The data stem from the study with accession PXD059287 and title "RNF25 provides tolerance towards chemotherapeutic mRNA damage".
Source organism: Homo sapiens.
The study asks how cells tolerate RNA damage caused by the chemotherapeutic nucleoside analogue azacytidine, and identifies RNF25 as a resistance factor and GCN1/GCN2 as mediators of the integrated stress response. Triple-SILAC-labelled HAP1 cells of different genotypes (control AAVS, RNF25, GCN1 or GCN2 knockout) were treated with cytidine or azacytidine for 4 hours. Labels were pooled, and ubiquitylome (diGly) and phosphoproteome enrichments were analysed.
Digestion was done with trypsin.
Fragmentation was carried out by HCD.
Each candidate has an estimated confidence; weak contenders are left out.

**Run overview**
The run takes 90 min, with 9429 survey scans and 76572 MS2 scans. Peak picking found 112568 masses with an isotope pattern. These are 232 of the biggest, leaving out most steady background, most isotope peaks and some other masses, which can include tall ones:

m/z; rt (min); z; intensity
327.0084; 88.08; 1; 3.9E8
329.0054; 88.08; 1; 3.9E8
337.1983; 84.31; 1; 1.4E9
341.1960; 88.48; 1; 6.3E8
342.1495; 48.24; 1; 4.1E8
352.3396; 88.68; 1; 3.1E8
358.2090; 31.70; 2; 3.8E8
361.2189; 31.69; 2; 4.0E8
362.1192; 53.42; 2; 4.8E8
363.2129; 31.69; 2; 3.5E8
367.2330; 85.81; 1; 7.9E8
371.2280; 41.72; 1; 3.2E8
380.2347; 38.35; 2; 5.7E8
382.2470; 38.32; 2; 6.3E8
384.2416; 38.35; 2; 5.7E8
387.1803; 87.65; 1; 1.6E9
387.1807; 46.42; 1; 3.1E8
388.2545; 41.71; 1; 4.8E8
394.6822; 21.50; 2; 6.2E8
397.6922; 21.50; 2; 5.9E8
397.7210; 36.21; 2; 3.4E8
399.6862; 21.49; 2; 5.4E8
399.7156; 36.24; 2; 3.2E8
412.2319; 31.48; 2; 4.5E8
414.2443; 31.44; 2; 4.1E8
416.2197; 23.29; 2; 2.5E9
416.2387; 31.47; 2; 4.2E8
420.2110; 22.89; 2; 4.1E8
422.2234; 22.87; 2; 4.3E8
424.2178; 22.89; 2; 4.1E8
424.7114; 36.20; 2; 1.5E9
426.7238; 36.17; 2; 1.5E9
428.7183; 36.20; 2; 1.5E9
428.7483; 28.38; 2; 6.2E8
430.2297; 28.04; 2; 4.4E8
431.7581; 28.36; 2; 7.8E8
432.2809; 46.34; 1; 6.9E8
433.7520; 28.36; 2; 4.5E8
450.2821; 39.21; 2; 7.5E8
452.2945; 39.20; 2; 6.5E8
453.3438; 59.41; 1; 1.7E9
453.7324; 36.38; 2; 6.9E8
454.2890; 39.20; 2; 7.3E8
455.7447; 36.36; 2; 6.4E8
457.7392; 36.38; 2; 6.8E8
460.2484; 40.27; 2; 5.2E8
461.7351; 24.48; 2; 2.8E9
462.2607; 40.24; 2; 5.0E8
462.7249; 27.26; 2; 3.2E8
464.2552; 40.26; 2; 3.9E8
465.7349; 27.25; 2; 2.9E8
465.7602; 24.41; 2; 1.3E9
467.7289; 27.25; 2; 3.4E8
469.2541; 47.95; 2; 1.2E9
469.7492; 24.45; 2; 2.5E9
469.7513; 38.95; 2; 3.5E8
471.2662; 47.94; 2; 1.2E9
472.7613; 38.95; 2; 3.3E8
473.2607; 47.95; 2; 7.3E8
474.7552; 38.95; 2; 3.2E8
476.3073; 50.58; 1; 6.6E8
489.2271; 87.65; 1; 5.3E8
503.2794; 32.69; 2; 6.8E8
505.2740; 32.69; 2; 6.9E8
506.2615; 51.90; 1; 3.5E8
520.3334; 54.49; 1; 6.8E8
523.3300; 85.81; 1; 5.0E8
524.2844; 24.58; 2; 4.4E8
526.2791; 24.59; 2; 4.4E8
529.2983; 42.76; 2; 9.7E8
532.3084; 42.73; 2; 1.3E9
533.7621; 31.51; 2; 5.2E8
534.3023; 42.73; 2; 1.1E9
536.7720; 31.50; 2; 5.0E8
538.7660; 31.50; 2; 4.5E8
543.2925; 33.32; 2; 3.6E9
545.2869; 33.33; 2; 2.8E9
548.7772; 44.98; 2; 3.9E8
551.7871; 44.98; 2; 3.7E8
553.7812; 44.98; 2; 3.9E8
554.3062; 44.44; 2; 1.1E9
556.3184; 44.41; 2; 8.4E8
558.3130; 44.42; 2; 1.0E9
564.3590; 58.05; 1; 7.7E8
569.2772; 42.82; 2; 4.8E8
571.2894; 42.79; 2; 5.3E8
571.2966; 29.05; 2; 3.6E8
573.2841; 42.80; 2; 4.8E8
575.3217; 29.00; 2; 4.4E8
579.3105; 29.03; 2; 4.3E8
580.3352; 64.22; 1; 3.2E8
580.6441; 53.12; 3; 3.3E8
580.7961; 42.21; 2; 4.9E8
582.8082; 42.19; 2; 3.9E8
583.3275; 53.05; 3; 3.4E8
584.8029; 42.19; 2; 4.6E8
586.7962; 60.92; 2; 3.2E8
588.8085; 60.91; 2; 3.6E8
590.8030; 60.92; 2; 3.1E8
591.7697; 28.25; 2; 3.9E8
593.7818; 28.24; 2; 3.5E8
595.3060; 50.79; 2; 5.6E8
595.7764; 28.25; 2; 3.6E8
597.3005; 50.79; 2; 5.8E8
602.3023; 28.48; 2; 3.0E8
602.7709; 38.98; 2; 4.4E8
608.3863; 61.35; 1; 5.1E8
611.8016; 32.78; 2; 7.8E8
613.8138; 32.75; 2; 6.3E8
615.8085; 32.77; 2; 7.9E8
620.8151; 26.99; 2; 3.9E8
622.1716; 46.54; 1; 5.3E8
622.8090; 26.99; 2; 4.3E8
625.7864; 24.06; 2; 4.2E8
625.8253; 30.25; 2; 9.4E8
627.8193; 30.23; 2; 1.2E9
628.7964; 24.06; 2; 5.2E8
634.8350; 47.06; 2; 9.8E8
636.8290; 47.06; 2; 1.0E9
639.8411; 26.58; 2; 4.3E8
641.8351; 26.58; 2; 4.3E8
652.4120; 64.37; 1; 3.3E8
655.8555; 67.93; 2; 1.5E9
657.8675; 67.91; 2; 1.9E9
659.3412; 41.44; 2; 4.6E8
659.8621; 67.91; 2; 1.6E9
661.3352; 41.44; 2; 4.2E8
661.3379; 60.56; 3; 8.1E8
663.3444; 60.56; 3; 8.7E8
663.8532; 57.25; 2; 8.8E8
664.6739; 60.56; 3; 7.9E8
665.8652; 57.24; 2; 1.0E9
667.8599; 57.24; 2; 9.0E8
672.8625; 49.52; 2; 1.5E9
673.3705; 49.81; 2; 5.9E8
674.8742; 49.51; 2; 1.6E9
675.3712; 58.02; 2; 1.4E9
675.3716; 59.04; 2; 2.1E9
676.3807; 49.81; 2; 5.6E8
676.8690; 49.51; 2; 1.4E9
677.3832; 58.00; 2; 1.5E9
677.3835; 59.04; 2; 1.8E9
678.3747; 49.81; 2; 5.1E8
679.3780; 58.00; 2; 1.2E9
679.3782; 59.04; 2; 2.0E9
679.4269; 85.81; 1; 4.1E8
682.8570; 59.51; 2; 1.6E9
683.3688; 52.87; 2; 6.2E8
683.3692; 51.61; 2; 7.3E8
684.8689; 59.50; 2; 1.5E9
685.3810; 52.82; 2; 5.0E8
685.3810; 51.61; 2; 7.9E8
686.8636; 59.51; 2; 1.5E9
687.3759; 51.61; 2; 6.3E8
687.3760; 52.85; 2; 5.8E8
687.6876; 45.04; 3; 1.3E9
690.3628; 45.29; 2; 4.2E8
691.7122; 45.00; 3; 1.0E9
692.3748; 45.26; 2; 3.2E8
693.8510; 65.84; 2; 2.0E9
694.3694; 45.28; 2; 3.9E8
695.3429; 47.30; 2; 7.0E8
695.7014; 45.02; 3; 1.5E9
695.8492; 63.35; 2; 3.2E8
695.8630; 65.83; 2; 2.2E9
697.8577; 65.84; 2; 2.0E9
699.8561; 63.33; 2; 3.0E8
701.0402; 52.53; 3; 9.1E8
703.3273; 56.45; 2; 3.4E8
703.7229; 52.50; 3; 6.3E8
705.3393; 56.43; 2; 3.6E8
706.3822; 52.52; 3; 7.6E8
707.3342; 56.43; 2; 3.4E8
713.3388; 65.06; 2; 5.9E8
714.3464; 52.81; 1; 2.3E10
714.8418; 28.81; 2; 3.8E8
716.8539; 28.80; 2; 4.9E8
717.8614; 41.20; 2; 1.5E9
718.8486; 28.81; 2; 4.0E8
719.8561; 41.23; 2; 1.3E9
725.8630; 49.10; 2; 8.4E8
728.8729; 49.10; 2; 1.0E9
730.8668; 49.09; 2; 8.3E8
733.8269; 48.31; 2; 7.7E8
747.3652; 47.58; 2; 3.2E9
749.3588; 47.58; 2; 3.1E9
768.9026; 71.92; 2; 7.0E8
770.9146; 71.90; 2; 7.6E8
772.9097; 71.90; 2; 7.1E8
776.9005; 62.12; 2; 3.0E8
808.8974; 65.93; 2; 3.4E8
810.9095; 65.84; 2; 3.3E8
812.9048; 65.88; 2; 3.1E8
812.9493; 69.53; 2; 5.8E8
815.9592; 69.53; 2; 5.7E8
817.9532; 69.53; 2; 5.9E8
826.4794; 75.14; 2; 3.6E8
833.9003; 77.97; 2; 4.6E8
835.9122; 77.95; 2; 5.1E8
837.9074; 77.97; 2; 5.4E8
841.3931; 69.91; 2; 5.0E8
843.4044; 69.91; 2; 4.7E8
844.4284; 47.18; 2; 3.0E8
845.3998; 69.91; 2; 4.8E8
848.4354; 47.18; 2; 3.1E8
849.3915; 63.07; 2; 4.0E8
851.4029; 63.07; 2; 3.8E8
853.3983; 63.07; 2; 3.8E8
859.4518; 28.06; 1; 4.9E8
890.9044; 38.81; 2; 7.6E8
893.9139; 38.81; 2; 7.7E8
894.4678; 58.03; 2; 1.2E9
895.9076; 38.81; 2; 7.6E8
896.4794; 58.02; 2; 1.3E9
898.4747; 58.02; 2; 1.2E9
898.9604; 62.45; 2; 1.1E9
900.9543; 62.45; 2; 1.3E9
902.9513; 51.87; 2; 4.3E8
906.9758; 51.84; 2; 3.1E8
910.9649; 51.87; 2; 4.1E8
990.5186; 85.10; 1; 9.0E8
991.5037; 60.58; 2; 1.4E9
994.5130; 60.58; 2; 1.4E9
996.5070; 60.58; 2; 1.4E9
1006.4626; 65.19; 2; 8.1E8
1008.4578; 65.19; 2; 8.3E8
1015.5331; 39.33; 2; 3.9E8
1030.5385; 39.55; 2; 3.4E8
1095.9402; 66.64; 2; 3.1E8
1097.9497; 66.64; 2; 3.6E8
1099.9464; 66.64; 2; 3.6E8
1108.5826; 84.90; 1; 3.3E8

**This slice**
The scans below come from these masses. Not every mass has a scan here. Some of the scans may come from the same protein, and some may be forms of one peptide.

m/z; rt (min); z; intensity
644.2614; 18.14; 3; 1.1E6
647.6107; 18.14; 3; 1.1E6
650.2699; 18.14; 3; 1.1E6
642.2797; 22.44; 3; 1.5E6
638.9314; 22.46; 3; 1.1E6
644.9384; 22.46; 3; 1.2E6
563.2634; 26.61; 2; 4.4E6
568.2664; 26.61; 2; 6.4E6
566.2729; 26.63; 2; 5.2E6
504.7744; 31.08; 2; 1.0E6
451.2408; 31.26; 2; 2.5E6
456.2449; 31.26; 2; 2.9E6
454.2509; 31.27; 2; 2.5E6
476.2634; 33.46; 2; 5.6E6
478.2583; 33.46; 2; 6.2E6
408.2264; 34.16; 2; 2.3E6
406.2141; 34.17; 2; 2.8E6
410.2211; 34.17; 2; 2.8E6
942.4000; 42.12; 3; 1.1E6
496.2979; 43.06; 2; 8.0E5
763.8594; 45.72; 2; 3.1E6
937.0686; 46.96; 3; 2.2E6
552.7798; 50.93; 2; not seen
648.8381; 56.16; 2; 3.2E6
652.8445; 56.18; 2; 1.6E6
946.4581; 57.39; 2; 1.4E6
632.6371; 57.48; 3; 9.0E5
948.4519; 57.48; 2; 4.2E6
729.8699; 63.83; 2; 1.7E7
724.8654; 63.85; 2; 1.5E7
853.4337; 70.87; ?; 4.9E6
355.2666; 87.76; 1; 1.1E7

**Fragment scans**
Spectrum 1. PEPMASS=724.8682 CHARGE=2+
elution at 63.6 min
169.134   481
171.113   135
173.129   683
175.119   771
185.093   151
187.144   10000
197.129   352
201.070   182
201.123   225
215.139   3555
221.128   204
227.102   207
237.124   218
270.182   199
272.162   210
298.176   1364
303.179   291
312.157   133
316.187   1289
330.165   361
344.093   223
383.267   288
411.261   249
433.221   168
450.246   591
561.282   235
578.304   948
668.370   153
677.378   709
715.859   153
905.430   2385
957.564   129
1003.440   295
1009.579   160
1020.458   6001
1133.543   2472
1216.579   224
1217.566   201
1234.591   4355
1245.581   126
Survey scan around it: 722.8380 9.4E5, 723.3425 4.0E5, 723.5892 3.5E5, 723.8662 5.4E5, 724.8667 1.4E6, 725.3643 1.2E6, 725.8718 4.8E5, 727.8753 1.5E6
Fragment ions: 187.144 (a2), 1020.458 (y7), 1234.591 (y9), 215.139 (b2), 1133.543 (y8), 905.430 (y6), 298.176 (b3-H2O), 316.187 (b3), 578.304 (y4), 175.119 (y1), 677.378 (y5), 450.246 (y3), 330.165 (int TID), 197.129 (b2-H2O), 1003.440 (y7-NH3), 303.179 (y2), 411.261 (b4-H2O), 561.282 (y4-NH3), 1216.579 (y9-H2O), 344.093 (int DC[+125.0477]), 1217.566 (y9-NH3), 433.221 (y3-NH3), 715.859 (precursor-H2O²⁺), 312.157 (int TID-H2O)
Putative peptide: TLTIDC[+125.0477]VQFQR (probable, 90%)

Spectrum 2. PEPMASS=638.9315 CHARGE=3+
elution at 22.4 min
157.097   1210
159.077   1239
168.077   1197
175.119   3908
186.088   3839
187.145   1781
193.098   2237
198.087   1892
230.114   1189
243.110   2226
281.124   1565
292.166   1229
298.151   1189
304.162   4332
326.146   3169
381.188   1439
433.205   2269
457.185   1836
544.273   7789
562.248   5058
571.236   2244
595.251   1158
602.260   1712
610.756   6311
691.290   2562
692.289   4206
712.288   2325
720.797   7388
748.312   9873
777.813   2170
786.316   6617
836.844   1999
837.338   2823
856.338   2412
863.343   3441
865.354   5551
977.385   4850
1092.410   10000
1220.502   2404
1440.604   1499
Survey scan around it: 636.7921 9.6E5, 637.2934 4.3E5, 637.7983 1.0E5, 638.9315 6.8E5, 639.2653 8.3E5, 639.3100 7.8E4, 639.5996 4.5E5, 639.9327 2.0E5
Fragment ions: 1092.410 (y9), 748.312 (y6), 720.797 (y12²⁺), 786.316 (y13²⁺), 610.756 (y10²⁺), 865.354 (y15²⁺), 562.248 (y4), 977.385 (y8), 304.162 (y2), 692.289 (y11²⁺), 175.119 (y1), 186.088 (b3), 863.343 (y7), 326.146 (b5-H2O), 691.290 (y5), 1220.502 (y10), 712.288 (y12-NH3²⁺), 433.205 (y3), 243.110 (b4), 777.813 (y13-NH3²⁺), 836.844 (y14²⁺), 457.185 (b6-H2O), 159.077 (int GT), 292.166 (int YK), 168.077 (b3-H2O), 230.114 (int AGT)
Putative peptide: GGAGTMGYKDNDGEEEER (secure, 99%)

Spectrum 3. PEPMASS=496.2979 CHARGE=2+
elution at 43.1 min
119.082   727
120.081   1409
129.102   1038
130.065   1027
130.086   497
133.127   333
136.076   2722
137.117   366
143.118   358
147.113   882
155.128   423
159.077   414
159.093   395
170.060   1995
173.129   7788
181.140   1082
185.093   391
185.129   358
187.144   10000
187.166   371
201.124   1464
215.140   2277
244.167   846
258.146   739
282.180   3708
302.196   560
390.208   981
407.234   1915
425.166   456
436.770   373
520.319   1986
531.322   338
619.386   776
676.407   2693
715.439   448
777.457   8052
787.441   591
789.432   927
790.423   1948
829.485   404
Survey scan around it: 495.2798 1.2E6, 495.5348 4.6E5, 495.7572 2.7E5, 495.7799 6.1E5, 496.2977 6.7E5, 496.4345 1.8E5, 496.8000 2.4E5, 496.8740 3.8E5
Fragment ions: 187.144 (a2), 777.457 (y7), 676.407 (y6), 215.140 (b2), 520.319 (y4), 407.234 (y3), 181.140 (y1), 390.208 (y3-NH3), 619.386 (y5), 258.146 (int TGV), 159.077 (int TG), 436.770 (y8-H2O²⁺)
Putative peptide: TLTGVLPER(+6.02) (secure, 99%)

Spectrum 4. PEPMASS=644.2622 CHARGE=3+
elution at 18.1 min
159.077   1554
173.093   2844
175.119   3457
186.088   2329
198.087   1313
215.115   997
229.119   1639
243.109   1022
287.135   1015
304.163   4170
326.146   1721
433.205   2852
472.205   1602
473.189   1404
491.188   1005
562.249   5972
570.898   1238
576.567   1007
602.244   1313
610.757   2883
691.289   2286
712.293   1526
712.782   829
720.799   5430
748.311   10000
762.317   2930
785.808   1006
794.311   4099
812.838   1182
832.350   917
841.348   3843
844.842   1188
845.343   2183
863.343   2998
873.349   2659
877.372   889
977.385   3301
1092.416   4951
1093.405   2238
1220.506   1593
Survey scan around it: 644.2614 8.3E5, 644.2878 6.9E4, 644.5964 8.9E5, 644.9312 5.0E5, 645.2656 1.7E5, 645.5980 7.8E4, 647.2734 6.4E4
Compared with scan 2, the neutral mass is about 15.99 Da heavier. Recurring here: that scan's y5, y6, y7, y8, y9, y10, y10²⁺ and y12²⁺. Moved by the same mass, divided by the ion's charge: that scan's y13²⁺ to 794.311, y14²⁺ to 844.842, y15²⁺ to 873.349.
Fragment ions: 748.311 (y6), 562.249 (y4), 720.799 (y12²⁺), 1092.416 (y9), 304.163 (y2), 794.311 (y13²⁺), 841.348 (y15-CH4SO²⁺), 175.119 (y1), 977.385 (y8), 863.343 (y7), 762.317 (y13-CH4SO²⁺), 610.757 (y10²⁺), 433.205 (y3), 873.349 (y15²⁺), 186.088 (b3), 691.289 (y5), 845.343 (y14²⁺ isotope), 326.146 (b5-H2O), 1220.506 (y10), 159.077 (int GT), 712.293 (y12-NH3²⁺), 602.244 (y10-NH3²⁺), 844.842 (y14²⁺), 812.838 (y14-CH4SO²⁺), 243.109 (b4), 287.135 (y2-NH3), 785.808 (y13-NH3²⁺), 491.188 (b6), 215.115 (a4)
Putative peptide: GGAGTM(+15.99)GYKDNDGEEEER (secure, 99%)

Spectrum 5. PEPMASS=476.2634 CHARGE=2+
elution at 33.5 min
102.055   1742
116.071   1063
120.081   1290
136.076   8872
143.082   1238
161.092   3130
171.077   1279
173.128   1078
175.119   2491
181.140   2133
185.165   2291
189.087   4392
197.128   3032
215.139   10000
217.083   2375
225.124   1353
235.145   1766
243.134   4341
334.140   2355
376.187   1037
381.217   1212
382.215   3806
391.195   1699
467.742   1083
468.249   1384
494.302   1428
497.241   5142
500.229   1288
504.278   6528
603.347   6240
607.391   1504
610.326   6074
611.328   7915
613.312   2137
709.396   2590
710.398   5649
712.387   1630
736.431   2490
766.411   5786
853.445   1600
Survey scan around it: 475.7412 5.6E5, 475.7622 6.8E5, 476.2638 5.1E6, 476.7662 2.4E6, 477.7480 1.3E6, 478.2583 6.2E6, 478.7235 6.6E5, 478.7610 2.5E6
Fragment ions: 215.139 (a2), 610.326 (y5), 497.241 (y4), 243.134 (b2), 382.215 (y3), 709.396 (y6), 181.140 (y1), 102.055 (a1), 225.124 (b2-H2O)
Putative peptide: ELVLDNSR(+6.02) (secure, 99%)

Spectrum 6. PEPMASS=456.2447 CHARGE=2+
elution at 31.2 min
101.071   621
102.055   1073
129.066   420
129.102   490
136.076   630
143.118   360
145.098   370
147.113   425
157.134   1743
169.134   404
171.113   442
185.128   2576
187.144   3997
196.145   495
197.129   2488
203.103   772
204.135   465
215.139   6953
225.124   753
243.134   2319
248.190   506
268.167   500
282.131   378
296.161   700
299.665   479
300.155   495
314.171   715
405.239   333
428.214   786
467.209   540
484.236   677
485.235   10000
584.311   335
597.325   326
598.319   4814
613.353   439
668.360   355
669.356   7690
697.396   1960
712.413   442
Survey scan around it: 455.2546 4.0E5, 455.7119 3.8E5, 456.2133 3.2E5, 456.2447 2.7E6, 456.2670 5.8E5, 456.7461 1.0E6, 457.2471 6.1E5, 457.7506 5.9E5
Fragment ions: 485.235 (y4), 669.356 (y6), 215.139 (a2), 598.319 (y5), 185.128 (y1), 243.134 (b2), 102.055 (a1), 428.214 (y3), 225.124 (b2-H2O), 314.171 (b3), 296.161 (b3-H2O), 101.071 (Q immonium), 300.155 (y2), 299.665 (y5²⁺), 171.113 (int LG), 143.118 (int LG-CO)
Putative peptide: ELALGQDR(+10.01) (secure, 99%)

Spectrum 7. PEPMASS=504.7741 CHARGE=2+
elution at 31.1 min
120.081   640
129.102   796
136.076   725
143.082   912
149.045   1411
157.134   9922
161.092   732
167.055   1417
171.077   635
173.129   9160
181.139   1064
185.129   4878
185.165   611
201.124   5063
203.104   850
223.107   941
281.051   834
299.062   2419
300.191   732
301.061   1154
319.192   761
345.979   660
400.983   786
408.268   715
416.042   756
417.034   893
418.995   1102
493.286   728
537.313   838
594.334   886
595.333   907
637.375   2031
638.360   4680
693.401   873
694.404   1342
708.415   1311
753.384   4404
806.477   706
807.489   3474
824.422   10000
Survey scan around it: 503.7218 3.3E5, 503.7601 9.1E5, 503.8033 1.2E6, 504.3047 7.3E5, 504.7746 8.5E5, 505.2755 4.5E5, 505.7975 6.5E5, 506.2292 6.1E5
Fragment ions: 824.422 (y7), 157.134 (a2), 185.129 (b2), 638.360 (y5), 753.384 (y6), 181.139 (y1), 537.313 (y4), 408.268 (y3)
Putative peptide: ALADTENLR(+6.02) (secure, 99%)

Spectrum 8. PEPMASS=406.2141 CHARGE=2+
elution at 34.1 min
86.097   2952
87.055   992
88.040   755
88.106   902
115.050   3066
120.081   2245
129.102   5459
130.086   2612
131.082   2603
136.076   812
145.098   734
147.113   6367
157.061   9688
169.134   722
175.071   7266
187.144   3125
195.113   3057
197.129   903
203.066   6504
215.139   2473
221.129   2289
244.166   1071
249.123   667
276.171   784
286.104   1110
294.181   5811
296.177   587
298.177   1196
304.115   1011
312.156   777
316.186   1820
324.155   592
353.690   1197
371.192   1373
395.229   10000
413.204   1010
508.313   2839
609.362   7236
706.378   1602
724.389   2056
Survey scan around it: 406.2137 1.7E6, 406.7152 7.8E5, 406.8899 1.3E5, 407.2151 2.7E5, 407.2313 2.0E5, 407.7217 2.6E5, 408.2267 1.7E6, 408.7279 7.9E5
Fragment ions: 395.229 (y3), 175.071 (a2), 609.362 (y5), 203.066 (b2), 147.113 (y1), 294.181 (y2), 129.102 (y1-H2O), 187.144 (int TI-CO), 86.097 (L/I immonium), 508.313 (y4), 130.086 (y1-NH3), 215.139 (int TI), 221.129 (int TF-CO), 120.081 (F immonium), 724.389 (y6), 316.186 (int TIT), 706.378 (y6-H2O), 353.690 (y6-H2O²⁺), 298.177 (int TIT-H2O), 286.104 (b3-H2O), 304.115 (b3), 197.129 (int TI-H2O), 276.171 (y2-H2O), 88.040 (D immonium), 249.123 (int TF), 296.177 (y5-H2O²⁺)
Putative peptide: SDTITFK (secure, 99%)

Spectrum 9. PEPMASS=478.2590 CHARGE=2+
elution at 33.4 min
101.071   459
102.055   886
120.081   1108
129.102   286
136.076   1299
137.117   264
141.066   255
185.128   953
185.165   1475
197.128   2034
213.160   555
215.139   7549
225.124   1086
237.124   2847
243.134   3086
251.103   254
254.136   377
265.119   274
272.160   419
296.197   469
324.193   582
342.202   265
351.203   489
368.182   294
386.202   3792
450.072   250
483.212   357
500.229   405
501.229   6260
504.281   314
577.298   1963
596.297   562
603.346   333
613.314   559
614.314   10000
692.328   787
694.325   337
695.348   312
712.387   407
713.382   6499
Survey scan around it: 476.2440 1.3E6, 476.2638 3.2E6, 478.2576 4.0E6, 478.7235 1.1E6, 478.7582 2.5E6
Against scan 5, the neutral mass is about 3.99 Da heavier. The peaks in common include that scan's b2. Moved by the same mass: scan 5's y1 to 185.128, y3 to 386.202, y4 to 501.229, y5 to 614.314, y6 to 713.382.
Fragment ions: 614.314 (y5), 215.139 (a2), 713.382 (y6), 501.229 (y4), 386.202 (y3), 243.134 (b2), 185.165 (int LV-CO), 225.124 (b2-H2O), 185.128 (y1), 102.055 (a1), 324.193 (b3-H2O), 596.297 (y5-H2O), 213.160 (int LV), 272.160 (y2), 342.202 (b3)
Putative peptide: ELVLDNSR(+10.01) (secure, 99%)

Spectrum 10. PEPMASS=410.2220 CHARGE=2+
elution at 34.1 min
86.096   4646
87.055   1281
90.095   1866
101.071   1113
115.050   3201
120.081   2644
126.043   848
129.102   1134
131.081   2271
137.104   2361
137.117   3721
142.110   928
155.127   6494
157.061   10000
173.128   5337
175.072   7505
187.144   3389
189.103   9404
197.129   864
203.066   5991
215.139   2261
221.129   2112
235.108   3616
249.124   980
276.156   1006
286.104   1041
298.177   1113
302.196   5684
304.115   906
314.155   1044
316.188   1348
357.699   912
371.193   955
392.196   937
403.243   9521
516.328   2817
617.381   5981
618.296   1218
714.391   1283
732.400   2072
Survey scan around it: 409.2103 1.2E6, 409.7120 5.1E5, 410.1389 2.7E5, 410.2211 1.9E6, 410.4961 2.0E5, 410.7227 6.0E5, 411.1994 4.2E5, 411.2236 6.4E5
Against scan 8, this peptide measures about 8.02 Da heavier. Shared peaks include that scan's b2 and b3. Moved by the same mass: that scan's y1 to 155.127, y2 to 302.196, y3 to 403.243, y4 to 516.328, y5 to 617.381.
Fragment ions: 403.243 (y3), 175.072 (a2), 155.127 (y1), 203.066 (b2), 617.381 (y5), 302.196 (y2), 86.096 (L/I immonium), 137.117 (y1-H2O), 187.144 (int TI-CO), 516.328 (y4), 120.081 (F immonium), 215.139 (int TI), 221.129 (int TF-CO), 732.400 (y6), 316.188 (int TIT), 714.391 (y6-H2O), 298.177 (int TIT-H2O), 286.104 (b3-H2O), 249.124 (int TF), 357.699 (y6-H2O²⁺), 304.115 (b3), 197.129 (int TI-H2O)
Putative peptide: SDTITFK(+8.01) (secure, 99%)

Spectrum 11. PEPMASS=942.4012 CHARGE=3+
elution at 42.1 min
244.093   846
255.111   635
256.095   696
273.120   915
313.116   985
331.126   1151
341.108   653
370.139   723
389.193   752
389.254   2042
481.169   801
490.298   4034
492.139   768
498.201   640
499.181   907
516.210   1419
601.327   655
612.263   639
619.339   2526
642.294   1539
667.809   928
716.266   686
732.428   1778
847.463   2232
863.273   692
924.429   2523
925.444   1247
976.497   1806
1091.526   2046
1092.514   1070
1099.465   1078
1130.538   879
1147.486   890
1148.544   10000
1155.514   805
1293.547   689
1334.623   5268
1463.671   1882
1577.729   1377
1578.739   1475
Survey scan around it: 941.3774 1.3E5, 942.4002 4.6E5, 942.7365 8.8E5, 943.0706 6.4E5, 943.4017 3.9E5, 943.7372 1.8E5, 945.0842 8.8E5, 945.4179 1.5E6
Fragment ions: 1148.544 (y9), 1334.623 (y10), 490.298 (y3), 619.339 (y4), 847.463 (y6), 1091.526 (y8), 389.254 (y2), 1463.671 (y11), 976.497 (y7), 732.428 (y5), 1578.739 (y12 isotope), 516.210 (b6), 1577.729 (y12), 331.126 (int ASDG), 667.809 (y10²⁺), 273.120 (b3), 499.181 (b6-NH3), 1130.538 (y9-H2O), 244.093 (int NE), 1155.514 (y18²⁺), 492.139 (int M(+15.99)DDN), 370.139 (b4-H2O), 256.095 (b3-NH3), 601.327 (y4-H2O), 498.201 (b6-H2O), 612.263 (b7-NH3), 255.111 (b3-H2O)
Putative peptide: NASDGALM(+15.99)DDNQNEWGDEDLETK(+114.04)K (secure, 99%)

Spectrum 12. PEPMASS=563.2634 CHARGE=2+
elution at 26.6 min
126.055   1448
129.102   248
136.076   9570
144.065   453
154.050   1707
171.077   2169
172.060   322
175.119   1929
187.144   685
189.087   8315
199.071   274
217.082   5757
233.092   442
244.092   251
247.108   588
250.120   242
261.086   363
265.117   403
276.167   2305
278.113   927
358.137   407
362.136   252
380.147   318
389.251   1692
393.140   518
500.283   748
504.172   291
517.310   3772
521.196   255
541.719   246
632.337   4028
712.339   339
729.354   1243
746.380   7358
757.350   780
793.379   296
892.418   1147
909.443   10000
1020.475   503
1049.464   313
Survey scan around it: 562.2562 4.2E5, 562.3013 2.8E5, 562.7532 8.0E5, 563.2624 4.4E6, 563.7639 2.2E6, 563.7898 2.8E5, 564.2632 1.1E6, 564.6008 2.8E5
Fragment ions: 909.443 (y7), 136.076 (Y immonium), 189.087 (a2), 746.380 (y6), 217.082 (b2), 632.337 (y5), 517.310 (y4), 276.167 (y2), 175.119 (y1), 389.251 (y3), 729.354 (y6-NH3), 892.418 (y7-NH3), 278.113 (int YN), 500.283 (y4-NH3), 393.140 (int YND), 1020.475 (y8-H2O), 358.137 (int NDQ), 380.147 (b3), 199.071 (b2-H2O), 521.196 (int YNDQ), 362.136 (b3-H2O), 244.092 (int DQ), 250.120 (int YN-CO)
Putative peptide: SEYNDQLTR (secure, 99%)

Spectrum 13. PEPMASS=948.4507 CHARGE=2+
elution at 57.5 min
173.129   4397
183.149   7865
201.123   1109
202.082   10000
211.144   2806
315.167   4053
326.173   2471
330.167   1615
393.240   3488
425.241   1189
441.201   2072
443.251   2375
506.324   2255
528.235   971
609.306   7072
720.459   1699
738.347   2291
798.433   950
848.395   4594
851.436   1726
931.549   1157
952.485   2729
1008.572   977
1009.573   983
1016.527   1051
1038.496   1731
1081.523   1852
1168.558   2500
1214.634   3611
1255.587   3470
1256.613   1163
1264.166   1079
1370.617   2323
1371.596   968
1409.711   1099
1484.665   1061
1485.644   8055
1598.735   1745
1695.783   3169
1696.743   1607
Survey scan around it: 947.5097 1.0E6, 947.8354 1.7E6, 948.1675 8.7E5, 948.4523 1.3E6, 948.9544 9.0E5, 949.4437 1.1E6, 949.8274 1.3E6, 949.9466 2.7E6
Fragment ions: 1485.644 (y12), 183.149 (int PI-CO), 609.306 (y4), 848.395 (y14²⁺), 173.129 (a2), 1255.587 (y10), 1695.783 (y14), 211.144 (int PI), 952.485 (y7), 1168.558 (y9), 326.173 (int PID), 1370.617 (y11), 738.347 (y5), 441.201 (int PIDD), 1081.523 (y8), 1598.735 (y13), 851.436 (y6), 425.241 (int VPID), 201.123 (b2), 528.235 (int PIDDS)
Putative peptide: TVPIDDSSETLEPVC[+125.0477]R[+10.0083] (probable, 90%)

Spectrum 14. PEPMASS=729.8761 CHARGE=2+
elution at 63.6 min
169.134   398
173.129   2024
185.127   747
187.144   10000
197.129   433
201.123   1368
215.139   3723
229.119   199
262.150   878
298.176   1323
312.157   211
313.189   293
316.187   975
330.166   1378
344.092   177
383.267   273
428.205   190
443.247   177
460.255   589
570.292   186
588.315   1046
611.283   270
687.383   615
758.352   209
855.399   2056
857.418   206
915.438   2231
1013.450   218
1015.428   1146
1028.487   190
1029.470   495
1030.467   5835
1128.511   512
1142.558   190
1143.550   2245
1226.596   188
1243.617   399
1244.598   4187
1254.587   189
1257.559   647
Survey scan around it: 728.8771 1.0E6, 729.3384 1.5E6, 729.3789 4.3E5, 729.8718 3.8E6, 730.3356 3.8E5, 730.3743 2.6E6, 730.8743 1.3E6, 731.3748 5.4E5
Against scan 1, this peptide measures about 10.02 Da heavier. Recurring here: scan 1's b2 and b3. Moved by the same mass: that scan's y2 to 313.189, y3 to 460.255, y4 to 588.315, y5 to 687.383, y6 to 915.438.
Fragment ions: 187.144 (a2), 1030.467 (y7), 1244.598 (y9), 215.139 (b2), 1143.550 (y8), 915.438 (y6), 330.166 (int TID), 201.123 (int ID-CO), 298.176 (b3-H2O), 588.315 (y4), 316.187 (b3), 185.127 (y1), 687.383 (y5), 460.255 (y3), 197.129 (b2-H2O), 313.189 (y2), 312.157 (int TID-H2O), 229.119 (int ID), 1226.596 (y9-H2O), 344.092 (int DC[+125.0477]), 443.247 (int LTID)
Putative peptide: TLTIDC[+125.0477]VQFQR[+10.0083] (probable, 90%)

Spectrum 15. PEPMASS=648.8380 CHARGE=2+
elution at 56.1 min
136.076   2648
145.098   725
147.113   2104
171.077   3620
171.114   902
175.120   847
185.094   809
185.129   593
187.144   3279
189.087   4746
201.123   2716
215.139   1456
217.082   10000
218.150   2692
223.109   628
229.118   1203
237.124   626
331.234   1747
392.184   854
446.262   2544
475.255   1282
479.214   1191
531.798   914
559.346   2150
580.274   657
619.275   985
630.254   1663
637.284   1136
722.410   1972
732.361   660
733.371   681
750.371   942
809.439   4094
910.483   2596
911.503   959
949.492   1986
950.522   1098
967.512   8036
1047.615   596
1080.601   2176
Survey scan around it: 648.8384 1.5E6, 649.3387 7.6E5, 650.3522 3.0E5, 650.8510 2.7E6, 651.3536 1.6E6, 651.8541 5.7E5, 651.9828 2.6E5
Fragment ions: 217.082 (b2), 967.512 (y9), 189.087 (a2), 809.439 (y7), 201.123 (y2-NH3), 218.150 (y2), 136.076 (Y immonium), 910.483 (y8), 446.262 (y4), 1080.601 (y10), 559.346 (y5), 147.113 (y1), 949.492 (y9-H2O), 722.410 (y6), 331.234 (y3), 475.255 (y9-H2O²⁺), 229.118 (int DL), 479.214 (int SYLD), 531.798 (y10-H2O²⁺), 171.114 (int LG), 392.184 (int YLD), 185.129 (int IA)
Putative peptide: TDLGTSYLDIAK (secure, 99%)

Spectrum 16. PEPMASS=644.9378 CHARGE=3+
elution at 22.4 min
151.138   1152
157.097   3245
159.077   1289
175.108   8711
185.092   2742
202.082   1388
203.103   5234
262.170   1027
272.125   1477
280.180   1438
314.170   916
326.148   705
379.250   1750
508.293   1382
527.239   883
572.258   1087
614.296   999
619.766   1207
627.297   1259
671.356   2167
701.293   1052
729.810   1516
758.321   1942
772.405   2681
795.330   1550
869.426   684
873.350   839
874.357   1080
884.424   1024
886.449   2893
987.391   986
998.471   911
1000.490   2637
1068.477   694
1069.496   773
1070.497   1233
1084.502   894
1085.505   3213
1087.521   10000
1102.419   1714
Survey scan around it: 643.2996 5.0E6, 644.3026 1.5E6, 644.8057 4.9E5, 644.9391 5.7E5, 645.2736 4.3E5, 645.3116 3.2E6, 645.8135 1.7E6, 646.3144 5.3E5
Relative to scan 2, this peptide measures about 18.02 Da heavier. Moved by the same mass, divided by the ion's charge: that scan's y10²⁺ to 619.766, y12²⁺ to 729.810, y13²⁺ to 795.330, y15²⁺ to 874.357.
Fragment ions: 758.321 (y6), 1102.419 (y9), 795.330 (y13²⁺), 729.810 (y12²⁺), 619.766 (y10²⁺), 572.258 (y4), 874.357 (y15²⁺), 701.293 (y5), 987.391 (y8), 314.170 (y2), 873.350 (y7), 326.148 (b5-H2O)
Putative peptide: GGAGTMGYK(+8.01)DNDGEEEER(+10.01) (secure, 99%)

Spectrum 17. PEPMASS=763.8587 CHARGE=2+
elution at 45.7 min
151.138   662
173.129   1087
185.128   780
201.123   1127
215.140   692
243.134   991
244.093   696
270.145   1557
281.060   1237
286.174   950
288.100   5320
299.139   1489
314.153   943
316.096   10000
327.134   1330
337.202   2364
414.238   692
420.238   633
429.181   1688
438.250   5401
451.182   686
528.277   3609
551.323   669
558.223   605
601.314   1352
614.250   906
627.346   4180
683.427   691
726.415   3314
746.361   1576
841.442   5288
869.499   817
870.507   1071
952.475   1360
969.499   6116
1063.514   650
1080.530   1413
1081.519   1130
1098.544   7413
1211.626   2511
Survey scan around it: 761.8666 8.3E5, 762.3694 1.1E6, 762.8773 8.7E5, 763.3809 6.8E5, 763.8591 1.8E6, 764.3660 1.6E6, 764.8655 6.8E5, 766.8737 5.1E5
Fragment ions: 316.096 (b2), 1098.544 (y9), 969.499 (y8), 288.100 (a2), 841.442 (y7), 627.346 (y5), 528.277 (y4), 726.415 (y6), 1211.626 (y10), 429.181 (b3), 1080.530 (y9-H2O), 952.475 (y8-NH3), 1081.519 (y9-NH3), 243.134 (int IE), 286.174 (y2), 185.128 (y1), 244.093 (int QD), 215.140 (int IE-CO), 414.238 (y3), 558.223 (b4)
Putative peptide: SC[+125.0477]IEQDVVNQTR[+10.0083] (probable, 90%)

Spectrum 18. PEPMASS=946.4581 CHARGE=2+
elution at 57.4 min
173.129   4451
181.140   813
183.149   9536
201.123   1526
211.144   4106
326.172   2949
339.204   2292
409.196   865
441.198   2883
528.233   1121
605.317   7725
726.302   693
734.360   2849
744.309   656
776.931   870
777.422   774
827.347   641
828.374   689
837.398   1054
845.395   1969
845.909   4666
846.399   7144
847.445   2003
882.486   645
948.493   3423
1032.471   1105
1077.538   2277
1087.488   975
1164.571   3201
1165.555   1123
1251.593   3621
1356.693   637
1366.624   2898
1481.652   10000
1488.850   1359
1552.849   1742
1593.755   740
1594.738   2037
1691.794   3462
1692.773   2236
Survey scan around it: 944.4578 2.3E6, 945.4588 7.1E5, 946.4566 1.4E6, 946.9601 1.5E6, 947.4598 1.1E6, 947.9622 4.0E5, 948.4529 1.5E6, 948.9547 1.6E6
Against scan 13, this peptide measures about 3.99 Da lighter. The peaks in common include that scan's b2. Shifted by that mass: scan 13's y4 to 605.317, y5 to 734.360, y6 to 847.445, y7 to 948.493, y8 to 1077.538.
Fragment ions: 1481.652 (y12), 183.149 (int PI-CO), 605.317 (y4), 846.399 (y14²⁺), 173.129 (a2), 211.144 (int PI), 1251.593 (y10), 1691.794 (y14), 948.493 (y7), 1164.571 (y9), 326.172 (int PID), 1366.624 (y11), 441.198 (int PIDD), 734.360 (y5), 1077.538 (y8), 1594.738 (y13), 847.445 (y6), 201.123 (b2), 528.233 (int PIDDS), 837.398 (y14-H2O²⁺), 409.196 (y2), 181.140 (y1)
Putative peptide: TVPIDDSSETLEPVC[+125.0477]R[+6.0201] (probable, 90%)

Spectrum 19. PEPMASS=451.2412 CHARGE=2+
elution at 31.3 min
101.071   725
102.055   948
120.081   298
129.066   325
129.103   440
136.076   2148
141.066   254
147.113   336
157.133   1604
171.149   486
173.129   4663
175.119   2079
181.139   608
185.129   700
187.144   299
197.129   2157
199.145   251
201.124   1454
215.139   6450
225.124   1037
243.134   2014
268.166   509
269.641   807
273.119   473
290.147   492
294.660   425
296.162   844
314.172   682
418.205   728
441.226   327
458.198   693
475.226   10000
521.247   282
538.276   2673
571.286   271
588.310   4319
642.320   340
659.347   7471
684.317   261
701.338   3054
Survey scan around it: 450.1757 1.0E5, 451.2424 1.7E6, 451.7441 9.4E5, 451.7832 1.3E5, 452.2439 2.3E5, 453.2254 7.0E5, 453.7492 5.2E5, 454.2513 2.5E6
Relative to scan 6, the neutral mass is about 10.01 Da lighter. Recurring here: that scan's b2 and b3. Shifted by that mass: scan 6's y1 to 175.119, y2 to 290.147, y3 to 418.205, y4 to 475.226, y5 to 588.310.
Fragment ions: 475.226 (y4), 659.347 (y6), 215.139 (a2), 588.310 (y5), 175.119 (y1), 243.134 (b2), 157.133 (int LA-CO), 225.124 (b2-H2O), 102.055 (a1), 296.162 (b3-H2O), 418.205 (y3), 101.071 (Q immonium), 185.129 (int LA), 458.198 (y4-NH3), 314.172 (b3), 290.147 (y2), 273.119 (y2-NH3), 294.660 (y5²⁺), 642.320 (y6-NH3), 571.286 (y5-NH3)
Putative peptide: ELALGQDR (secure, 99%)

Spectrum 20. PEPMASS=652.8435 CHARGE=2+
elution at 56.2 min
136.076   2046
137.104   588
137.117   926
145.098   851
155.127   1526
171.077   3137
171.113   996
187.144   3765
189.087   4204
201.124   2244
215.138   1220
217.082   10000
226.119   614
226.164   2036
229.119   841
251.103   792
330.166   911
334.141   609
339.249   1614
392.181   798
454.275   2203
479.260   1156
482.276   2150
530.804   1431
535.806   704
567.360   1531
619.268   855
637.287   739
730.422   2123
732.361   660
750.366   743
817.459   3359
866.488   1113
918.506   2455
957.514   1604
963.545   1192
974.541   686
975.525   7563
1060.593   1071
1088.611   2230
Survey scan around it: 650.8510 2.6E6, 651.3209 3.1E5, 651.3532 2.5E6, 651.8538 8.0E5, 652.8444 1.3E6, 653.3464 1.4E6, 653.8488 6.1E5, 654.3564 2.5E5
Relative to scan 15, this peptide measures about 8.01 Da heavier. Recurring here: scan 15's b2. Shifted by that mass: scan 15's y1 to 155.127, y2 to 226.164, y3 to 339.249, y4 to 454.275, y5 to 567.360.
Fragment ions: 217.082 (b2), 975.525 (y9), 189.087 (a2), 817.459 (y7), 918.506 (y8), 201.124 (int DL-CO), 1088.611 (y10), 454.275 (y4), 730.422 (y6), 136.076 (Y immonium), 226.164 (y2), 339.249 (y3), 957.514 (y9-H2O), 567.360 (y5), 155.127 (y1), 479.260 (y9-H2O²⁺), 171.113 (int LG), 137.117 (y1-H2O), 330.166 (b3), 229.119 (int DL), 392.181 (int YLD), 251.103 (int SY), 535.806 (y10-H2O²⁺)
Putative peptide: TDLGTSYLDIAK(+8.01) (secure, 99%)

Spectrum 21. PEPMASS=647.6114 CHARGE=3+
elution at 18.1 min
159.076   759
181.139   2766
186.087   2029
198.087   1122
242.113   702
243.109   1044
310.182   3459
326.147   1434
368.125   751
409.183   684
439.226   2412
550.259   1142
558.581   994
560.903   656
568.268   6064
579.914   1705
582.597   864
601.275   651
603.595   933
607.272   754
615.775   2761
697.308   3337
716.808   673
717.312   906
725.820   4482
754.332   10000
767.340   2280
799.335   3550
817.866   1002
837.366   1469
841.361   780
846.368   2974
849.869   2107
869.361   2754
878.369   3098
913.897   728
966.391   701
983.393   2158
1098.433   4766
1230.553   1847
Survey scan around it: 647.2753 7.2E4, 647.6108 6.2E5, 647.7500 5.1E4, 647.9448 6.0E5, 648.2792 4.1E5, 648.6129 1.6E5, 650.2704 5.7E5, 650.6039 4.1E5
Relative to scan 4, this peptide measures about 10.05 Da heavier. Shared peaks include scan 4's b3 and b4. Shifted by that mass, divided by the ion's charge: scan 4's y10 to 1230.553, y10²⁺ to 615.775, y12²⁺ to 725.820, y13²⁺ to 799.335, y14²⁺ to 849.869.
Fragment ions: 754.332 (y6), 568.268 (y4), 1098.433 (y9), 725.820 (y12²⁺), 799.335 (y13²⁺), 310.182 (y2), 697.308 (y5), 878.369 (y15²⁺), 846.368 (y15-CH4SO²⁺), 181.139 (y1), 615.775 (y10²⁺), 869.361 (y7), 439.226 (y3), 767.340 (y13-CH4SO²⁺), 983.393 (y8), 849.869 (y14²⁺), 186.087 (b3), 1230.553 (y10), 326.147 (b5-H2O), 550.259 (y4-H2O), 243.109 (b4), 817.866 (y14-CH4SO²⁺), 717.312 (y12-NH3²⁺), 841.361 (y14-NH3²⁺), 159.076 (int GT), 607.272 (y10-NH3²⁺), 368.125 (int M(+15.99)GY), 913.897 (y16²⁺), 966.391 (y8-NH3), 716.808 (y12-H2O²⁺)
Putative peptide: GGAGTM(+15.99)GYK(+4.03)DNDGEEEER(+6.02) (secure, 99%)

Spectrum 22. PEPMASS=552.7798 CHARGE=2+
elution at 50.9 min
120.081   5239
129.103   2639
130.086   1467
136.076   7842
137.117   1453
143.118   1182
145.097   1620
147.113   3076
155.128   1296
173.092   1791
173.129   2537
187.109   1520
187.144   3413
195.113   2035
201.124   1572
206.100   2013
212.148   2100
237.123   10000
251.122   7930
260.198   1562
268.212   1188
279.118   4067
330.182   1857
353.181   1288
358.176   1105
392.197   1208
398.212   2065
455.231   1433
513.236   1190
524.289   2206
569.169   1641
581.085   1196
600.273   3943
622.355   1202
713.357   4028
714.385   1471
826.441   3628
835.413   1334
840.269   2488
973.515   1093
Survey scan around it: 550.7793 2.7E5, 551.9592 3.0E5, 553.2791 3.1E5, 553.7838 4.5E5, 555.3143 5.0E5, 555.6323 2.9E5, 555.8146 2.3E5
Fragment ions: 251.122 (a2), 120.081 (F immonium), 279.118 (b2), 713.357 (y7), 600.273 (y6), 826.441 (y8), 212.148 (y2), 398.212 (y4), 137.117 (y1-H2O), 155.128 (y1), 392.197 (b3), 513.236 (y5), 973.515 (y9)
Putative peptide: MFILSDGEGK(+8.01) (secure, 99%)

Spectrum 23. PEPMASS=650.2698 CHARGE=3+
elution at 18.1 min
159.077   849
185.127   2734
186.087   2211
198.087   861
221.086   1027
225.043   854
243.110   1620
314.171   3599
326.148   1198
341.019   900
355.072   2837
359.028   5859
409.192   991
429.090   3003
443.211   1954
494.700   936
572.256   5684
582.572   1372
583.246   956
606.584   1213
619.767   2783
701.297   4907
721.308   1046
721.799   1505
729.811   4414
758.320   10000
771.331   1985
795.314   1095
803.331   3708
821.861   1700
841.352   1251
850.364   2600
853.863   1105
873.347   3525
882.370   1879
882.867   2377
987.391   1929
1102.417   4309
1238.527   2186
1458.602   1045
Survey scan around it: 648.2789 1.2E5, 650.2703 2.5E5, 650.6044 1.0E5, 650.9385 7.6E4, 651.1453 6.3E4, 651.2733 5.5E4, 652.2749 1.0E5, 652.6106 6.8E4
Against scan 16, this peptide measures about 16.00 Da heavier. Recurring here: scan 16's y4, y5, y6, y7, y8, y9, y10²⁺ and y12²⁺. Shifted by that mass, divided by the ion's charge: scan 16's y13²⁺ to 803.331, y15²⁺ to 882.370.
Fragment ions: 758.320 (y6), 572.256 (y4), 701.297 (y5), 729.811 (y12²⁺), 1102.417 (y9), 803.331 (y13²⁺), 314.171 (y2), 873.347 (y7), 619.767 (y10²⁺), 185.127 (y1), 850.364 (y15-CH4SO²⁺), 882.867 (y15²⁺ isotope), 186.087 (b3), 1238.527 (y10), 771.331 (y13-CH4SO²⁺), 443.211 (y3), 987.391 (y8), 882.370 (y15²⁺), 243.110 (b4), 326.148 (b5-H2O), 1458.602 (y12), 159.077 (int GT)
Putative peptide: GGAGTM(+15.99)GYK(+8.01)DNDGEEEER(+10.01) (secure, 99%)

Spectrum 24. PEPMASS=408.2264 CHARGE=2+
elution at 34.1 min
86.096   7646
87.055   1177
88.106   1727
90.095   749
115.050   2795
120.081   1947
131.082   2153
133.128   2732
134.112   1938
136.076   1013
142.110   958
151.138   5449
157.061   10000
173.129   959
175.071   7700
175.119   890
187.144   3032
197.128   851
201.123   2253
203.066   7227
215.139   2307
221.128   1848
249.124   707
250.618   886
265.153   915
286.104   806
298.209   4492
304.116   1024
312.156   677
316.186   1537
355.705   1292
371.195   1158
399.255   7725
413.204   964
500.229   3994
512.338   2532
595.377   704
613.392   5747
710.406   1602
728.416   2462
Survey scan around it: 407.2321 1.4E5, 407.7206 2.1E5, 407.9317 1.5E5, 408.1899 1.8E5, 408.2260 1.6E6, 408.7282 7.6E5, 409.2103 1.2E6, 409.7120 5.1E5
Relative to scan 8, this peptide measures about 4.02 Da heavier. Recurring here: scan 8's b2 and b3. Moved by the same mass: scan 8's y1 to 151.138, y2 to 298.209, y3 to 399.255, y4 to 512.338, y5 to 613.392.
Fragment ions: 399.255 (y3), 175.071 (a2), 86.096 (L/I immonium), 203.066 (b2), 613.392 (y5), 151.138 (y1), 298.209 (y2), 500.229 (b5-H2O), 187.144 (int TI-CO), 133.128 (y1-H2O), 512.338 (y4), 728.416 (y6), 215.139 (int TI), 120.081 (F immonium), 134.112 (y1-NH3), 221.128 (int TF-CO), 710.406 (y6-H2O), 316.186 (int TIT), 355.705 (y6-H2O²⁺), 304.116 (b3), 197.128 (int TI-H2O), 286.104 (b3-H2O), 249.124 (int TF), 595.377 (y5-H2O)
Putative peptide: SDTITFK(+4.03) (secure, 99%)

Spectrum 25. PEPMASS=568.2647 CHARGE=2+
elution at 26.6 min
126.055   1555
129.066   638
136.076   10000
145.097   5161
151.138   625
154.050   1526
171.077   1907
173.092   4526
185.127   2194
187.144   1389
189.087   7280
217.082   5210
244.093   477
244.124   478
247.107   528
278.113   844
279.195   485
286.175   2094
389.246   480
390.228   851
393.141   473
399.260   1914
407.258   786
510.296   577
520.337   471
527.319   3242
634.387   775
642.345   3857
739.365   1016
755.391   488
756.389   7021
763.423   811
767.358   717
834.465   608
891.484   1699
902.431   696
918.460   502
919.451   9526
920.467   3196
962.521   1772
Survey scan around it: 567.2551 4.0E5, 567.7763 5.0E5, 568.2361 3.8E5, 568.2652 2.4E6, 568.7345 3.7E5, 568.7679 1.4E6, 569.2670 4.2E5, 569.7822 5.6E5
Compared with scan 12, this peptide measures about 10.00 Da heavier. Shared peaks include scan 12's b2. Shifted by that mass: scan 12's y1 to 185.127, y2 to 286.175, y3 to 399.260, y4 to 527.319, y5 to 642.345.
Fragment ions: 136.076 (Y immonium), 919.451 (y7), 189.087 (a2), 756.389 (y6), 217.082 (b2), 642.345 (y5), 527.319 (y4), 185.127 (y1), 286.175 (y2), 399.260 (y3), 739.365 (y6-NH3), 278.113 (int YN), 902.431 (y7-NH3), 510.296 (y4-NH3), 244.093 (int DQ), 393.141 (int YND)
Putative peptide: SEYNDQLTR(+10.01) (secure, 99%)

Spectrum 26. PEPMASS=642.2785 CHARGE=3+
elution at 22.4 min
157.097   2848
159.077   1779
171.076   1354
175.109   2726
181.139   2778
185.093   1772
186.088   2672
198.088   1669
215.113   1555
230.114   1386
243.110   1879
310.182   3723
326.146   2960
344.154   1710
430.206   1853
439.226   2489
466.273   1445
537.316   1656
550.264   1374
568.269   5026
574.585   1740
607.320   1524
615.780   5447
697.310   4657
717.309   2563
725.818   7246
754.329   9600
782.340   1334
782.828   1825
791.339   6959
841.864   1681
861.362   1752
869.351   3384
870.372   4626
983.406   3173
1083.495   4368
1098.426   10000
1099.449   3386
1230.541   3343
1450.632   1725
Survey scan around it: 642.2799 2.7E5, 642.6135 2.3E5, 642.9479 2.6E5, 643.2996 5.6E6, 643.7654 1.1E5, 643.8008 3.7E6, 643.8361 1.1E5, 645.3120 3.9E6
Relative to scan 21, this peptide measures about 16.00 Da lighter. The peaks in common include that scan's y5, y6, y7, y8, y9, y10, y10²⁺ and y12²⁺. Moved by the same mass, divided by the ion's charge: scan 21's y13²⁺ to 791.339, y14²⁺ to 841.864, y15²⁺ to 870.372.
Fragment ions: 1098.426 (y9), 754.329 (y6), 725.818 (y12²⁺), 791.339 (y13²⁺), 615.780 (y10²⁺), 568.269 (y4), 697.310 (y5), 870.372 (y15²⁺), 310.182 (y2), 869.351 (y7), 1230.541 (y10), 983.406 (y8), 326.146 (b5-H2O), 181.139 (y1), 186.088 (b3), 717.309 (y12-NH3²⁺), 439.226 (y3), 243.110 (b4), 782.828 (y13-NH3²⁺), 159.077 (int GT), 861.362 (y15-H2O²⁺), 1450.632 (y12), 344.154 (b5), 841.864 (y14²⁺), 215.113 (a4), 230.114 (int AGT), 550.264 (y4-H2O), 782.340 (y13-H2O²⁺)
Putative peptide: GGAGTMGYK(+4.03)DNDGEEEER(+6.02) (secure, 99%)

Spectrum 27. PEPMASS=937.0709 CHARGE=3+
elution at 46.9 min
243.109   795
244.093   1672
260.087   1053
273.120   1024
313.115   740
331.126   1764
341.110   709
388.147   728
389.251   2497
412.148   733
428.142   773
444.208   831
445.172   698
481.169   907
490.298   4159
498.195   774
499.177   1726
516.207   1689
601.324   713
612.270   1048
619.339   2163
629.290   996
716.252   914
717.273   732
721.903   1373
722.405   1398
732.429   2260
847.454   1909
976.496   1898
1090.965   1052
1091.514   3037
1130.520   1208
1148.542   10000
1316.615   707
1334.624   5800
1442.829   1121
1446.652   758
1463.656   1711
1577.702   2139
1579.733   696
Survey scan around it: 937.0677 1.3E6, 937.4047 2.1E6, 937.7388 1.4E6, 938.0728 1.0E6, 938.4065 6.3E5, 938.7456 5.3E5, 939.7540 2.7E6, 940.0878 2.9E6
Relative to scan 11, this peptide measures about 15.99 Da lighter. The peaks in common include scan 11's y5, y6, y7, y8, y9, y10, y11 and y12.
Fragment ions: 1148.542 (y9), 1334.624 (y10), 490.298 (y3), 1091.514 (y8), 389.251 (y2), 732.429 (y5), 619.339 (y4), 1577.702 (y12), 847.454 (y6), 976.496 (y7), 331.126 (int ASDG), 499.177 (b6-NH3), 1463.656 (y11), 516.207 (b6), 244.093 (int NE), 1130.520 (y9-H2O), 260.087 (int SDG), 1090.965 (y17²⁺), 612.270 (b7-NH3), 273.120 (b3), 629.290 (b7), 243.109 (int NQ), 498.195 (b6-H2O), 428.142 (b5-NH3), 1446.652 (y11-NH3), 388.147 (b4), 601.324 (y4-H2O), 1316.615 (y10-H2O), 445.172 (b5)
Putative peptide: NASDGALMDDNQNEWGDEDLETK(+114.04)K (secure, 99%)

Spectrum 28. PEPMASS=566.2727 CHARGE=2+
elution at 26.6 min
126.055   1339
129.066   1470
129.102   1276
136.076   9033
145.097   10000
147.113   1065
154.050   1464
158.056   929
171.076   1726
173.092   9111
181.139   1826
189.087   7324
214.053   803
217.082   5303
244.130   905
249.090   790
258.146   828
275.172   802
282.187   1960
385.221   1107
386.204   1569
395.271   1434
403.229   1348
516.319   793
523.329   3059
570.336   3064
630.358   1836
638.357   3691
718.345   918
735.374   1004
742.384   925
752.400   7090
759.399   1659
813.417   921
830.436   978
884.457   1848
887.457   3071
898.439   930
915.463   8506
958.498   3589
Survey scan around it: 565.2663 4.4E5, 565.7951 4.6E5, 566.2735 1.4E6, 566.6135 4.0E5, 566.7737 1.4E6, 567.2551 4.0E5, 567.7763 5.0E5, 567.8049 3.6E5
Against scan 12, this peptide measures about 6.02 Da heavier. Shared peaks include scan 12's b2. Shifted by that mass: that scan's y1 to 181.139, y2 to 282.187, y3 to 395.271, y4 to 523.329, y5 to 638.357.
Fragment ions: 136.076 (Y immonium), 915.463 (y7), 189.087 (a2), 752.400 (y6), 217.082 (b2), 638.357 (y5), 523.329 (y4), 282.187 (y2), 181.139 (y1), 395.271 (y3), 735.374 (y6-NH3), 898.439 (y7-NH3)
Putative peptide: SEYNDQLTR(+6.02) (secure, 99%)

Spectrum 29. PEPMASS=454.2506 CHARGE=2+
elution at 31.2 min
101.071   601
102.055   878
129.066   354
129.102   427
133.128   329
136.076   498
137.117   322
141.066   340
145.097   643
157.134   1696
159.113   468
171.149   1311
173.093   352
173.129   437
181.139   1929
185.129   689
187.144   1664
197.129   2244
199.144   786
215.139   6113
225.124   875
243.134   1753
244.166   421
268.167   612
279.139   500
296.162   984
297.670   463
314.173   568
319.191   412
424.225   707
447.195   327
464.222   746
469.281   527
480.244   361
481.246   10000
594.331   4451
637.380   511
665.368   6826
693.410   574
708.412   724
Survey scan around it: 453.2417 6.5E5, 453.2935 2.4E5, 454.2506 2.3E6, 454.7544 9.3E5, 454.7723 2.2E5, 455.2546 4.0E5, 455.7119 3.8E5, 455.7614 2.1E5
Compared with scan 19, this peptide measures about 6.02 Da heavier. The peaks in common include that scan's b2 and b3. Shifted by that mass: scan 19's y1 to 181.139, y2 to 296.162, y3 to 424.225, y4 to 481.246, y5 to 594.331.
Fragment ions: 481.246 (y4), 665.368 (y6), 215.139 (a2), 594.331 (y5), 181.139 (y1), 243.134 (b2), 157.134 (int LA-CO), 296.162 (y2), 102.055 (a1), 225.124 (b2-H2O), 464.222 (y4-NH3), 424.225 (y3), 185.129 (int LA), 101.071 (Q immonium), 314.173 (b3), 279.139 (y2-NH3), 297.670 (y5²⁺)
Putative peptide: ELALGQDR(+6.02) (secure, 99%)

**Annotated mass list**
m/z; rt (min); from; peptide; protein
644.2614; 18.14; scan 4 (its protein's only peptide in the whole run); GGAGTM(+15.99)GYKDNDGEEEER; LIAT1 (rests on one peptide)
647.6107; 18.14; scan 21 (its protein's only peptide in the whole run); GGAGTM(+15.99)GYK(+4.03)DNDGEEEER(+6.02); LIAT1 (rests on one peptide)
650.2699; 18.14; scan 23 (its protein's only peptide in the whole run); GGAGTM(+15.99)GYK(+8.01)DNDGEEEER(+10.01); LIAT1 (rests on one peptide)
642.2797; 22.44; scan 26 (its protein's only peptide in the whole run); GGAGTMGYK(+4.03)DNDGEEEER(+6.02); LIAT1 (rests on one peptide)
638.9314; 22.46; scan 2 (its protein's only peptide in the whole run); GGAGTMGYKDNDGEEEER; LIAT1 (rests on one peptide)
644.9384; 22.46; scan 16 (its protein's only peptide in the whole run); GGAGTMGYK(+8.01)DNDGEEEER(+10.01); LIAT1 (rests on one peptide)
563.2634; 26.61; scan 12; SEYNDQLTR; CPT2
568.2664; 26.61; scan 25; SEYNDQLTR(+10.01); CPT2
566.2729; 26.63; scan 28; SEYNDQLTR(+6.02); CPT2
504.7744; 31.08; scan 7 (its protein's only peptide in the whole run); ALADTENLR(+6.02); GRPEL1 (rests on one peptide)
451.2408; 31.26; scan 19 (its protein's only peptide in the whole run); ELALGQDR; DDT (or a close relative) (rests on one peptide)
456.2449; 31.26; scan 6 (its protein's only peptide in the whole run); ELALGQDR(+10.01); DDT (or a close relative) (rests on one peptide)
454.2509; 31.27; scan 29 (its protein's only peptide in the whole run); ELALGQDR(+6.02); DDT (or a close relative) (rests on one peptide)
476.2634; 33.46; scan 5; ELVLDNSR(+6.02); ANP32A
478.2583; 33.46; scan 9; ELVLDNSR(+10.01); ANP32A
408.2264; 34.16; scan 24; SDTITFK(+4.03); CPT2
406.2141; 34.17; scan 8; SDTITFK; CPT2
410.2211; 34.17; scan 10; SDTITFK(+8.01); CPT2
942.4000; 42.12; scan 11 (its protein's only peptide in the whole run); NASDGALM(+15.99)DDNQNEWGDEDLETK(+114.04)K; NOTCH1 (rests on one peptide)
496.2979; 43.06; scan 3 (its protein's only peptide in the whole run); TLTGVLPER(+6.02); UBLCP1 (rests on one peptide)
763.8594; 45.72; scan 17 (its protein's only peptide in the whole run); SC[+125.0477]IEQDVVNQTR[+10.0083]; GTSF1 (rests on one peptide)
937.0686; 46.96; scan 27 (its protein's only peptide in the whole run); NASDGALMDDNQNEWGDEDLETK(+114.04)K; NOTCH1 (rests on one peptide)
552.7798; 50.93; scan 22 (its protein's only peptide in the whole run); MFILSDGEGK(+8.01); RPA3 (rests on one peptide)
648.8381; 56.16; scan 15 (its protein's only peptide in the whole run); TDLGTSYLDIAK; INTS6L (rests on one peptide)
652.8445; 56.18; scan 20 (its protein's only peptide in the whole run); TDLGTSYLDIAK(+8.01); INTS6L (rests on one peptide)
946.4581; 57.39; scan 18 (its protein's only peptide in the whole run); TVPIDDSSETLEPVC[+125.0477]R[+6.0201]; USP16 (rests on one peptide)
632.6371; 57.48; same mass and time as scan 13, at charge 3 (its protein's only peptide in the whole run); TVPIDDSSETLEPVC[+125.0477]R[+10.0083]; USP16 (rests on one peptide)
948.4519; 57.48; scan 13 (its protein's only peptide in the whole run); TVPIDDSSETLEPVC[+125.0477]R[+10.0083]; USP16 (rests on one peptide)
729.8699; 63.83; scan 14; TLTIDC[+125.0477]VQFQR[+10.0083]; CPT2
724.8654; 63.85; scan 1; TLTIDC[+125.0477]VQFQR; CPT2
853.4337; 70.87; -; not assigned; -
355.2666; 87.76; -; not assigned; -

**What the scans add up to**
- Scans 1, 8, 10, 12, 14, 24, 25 and 28: 3 peptides of Carnitine O-palmitoyltransferase 2, mitochondrial (CPT2, P23786). These scans cover residues 143-151, 183-189 and 440-450 of its 658 residues.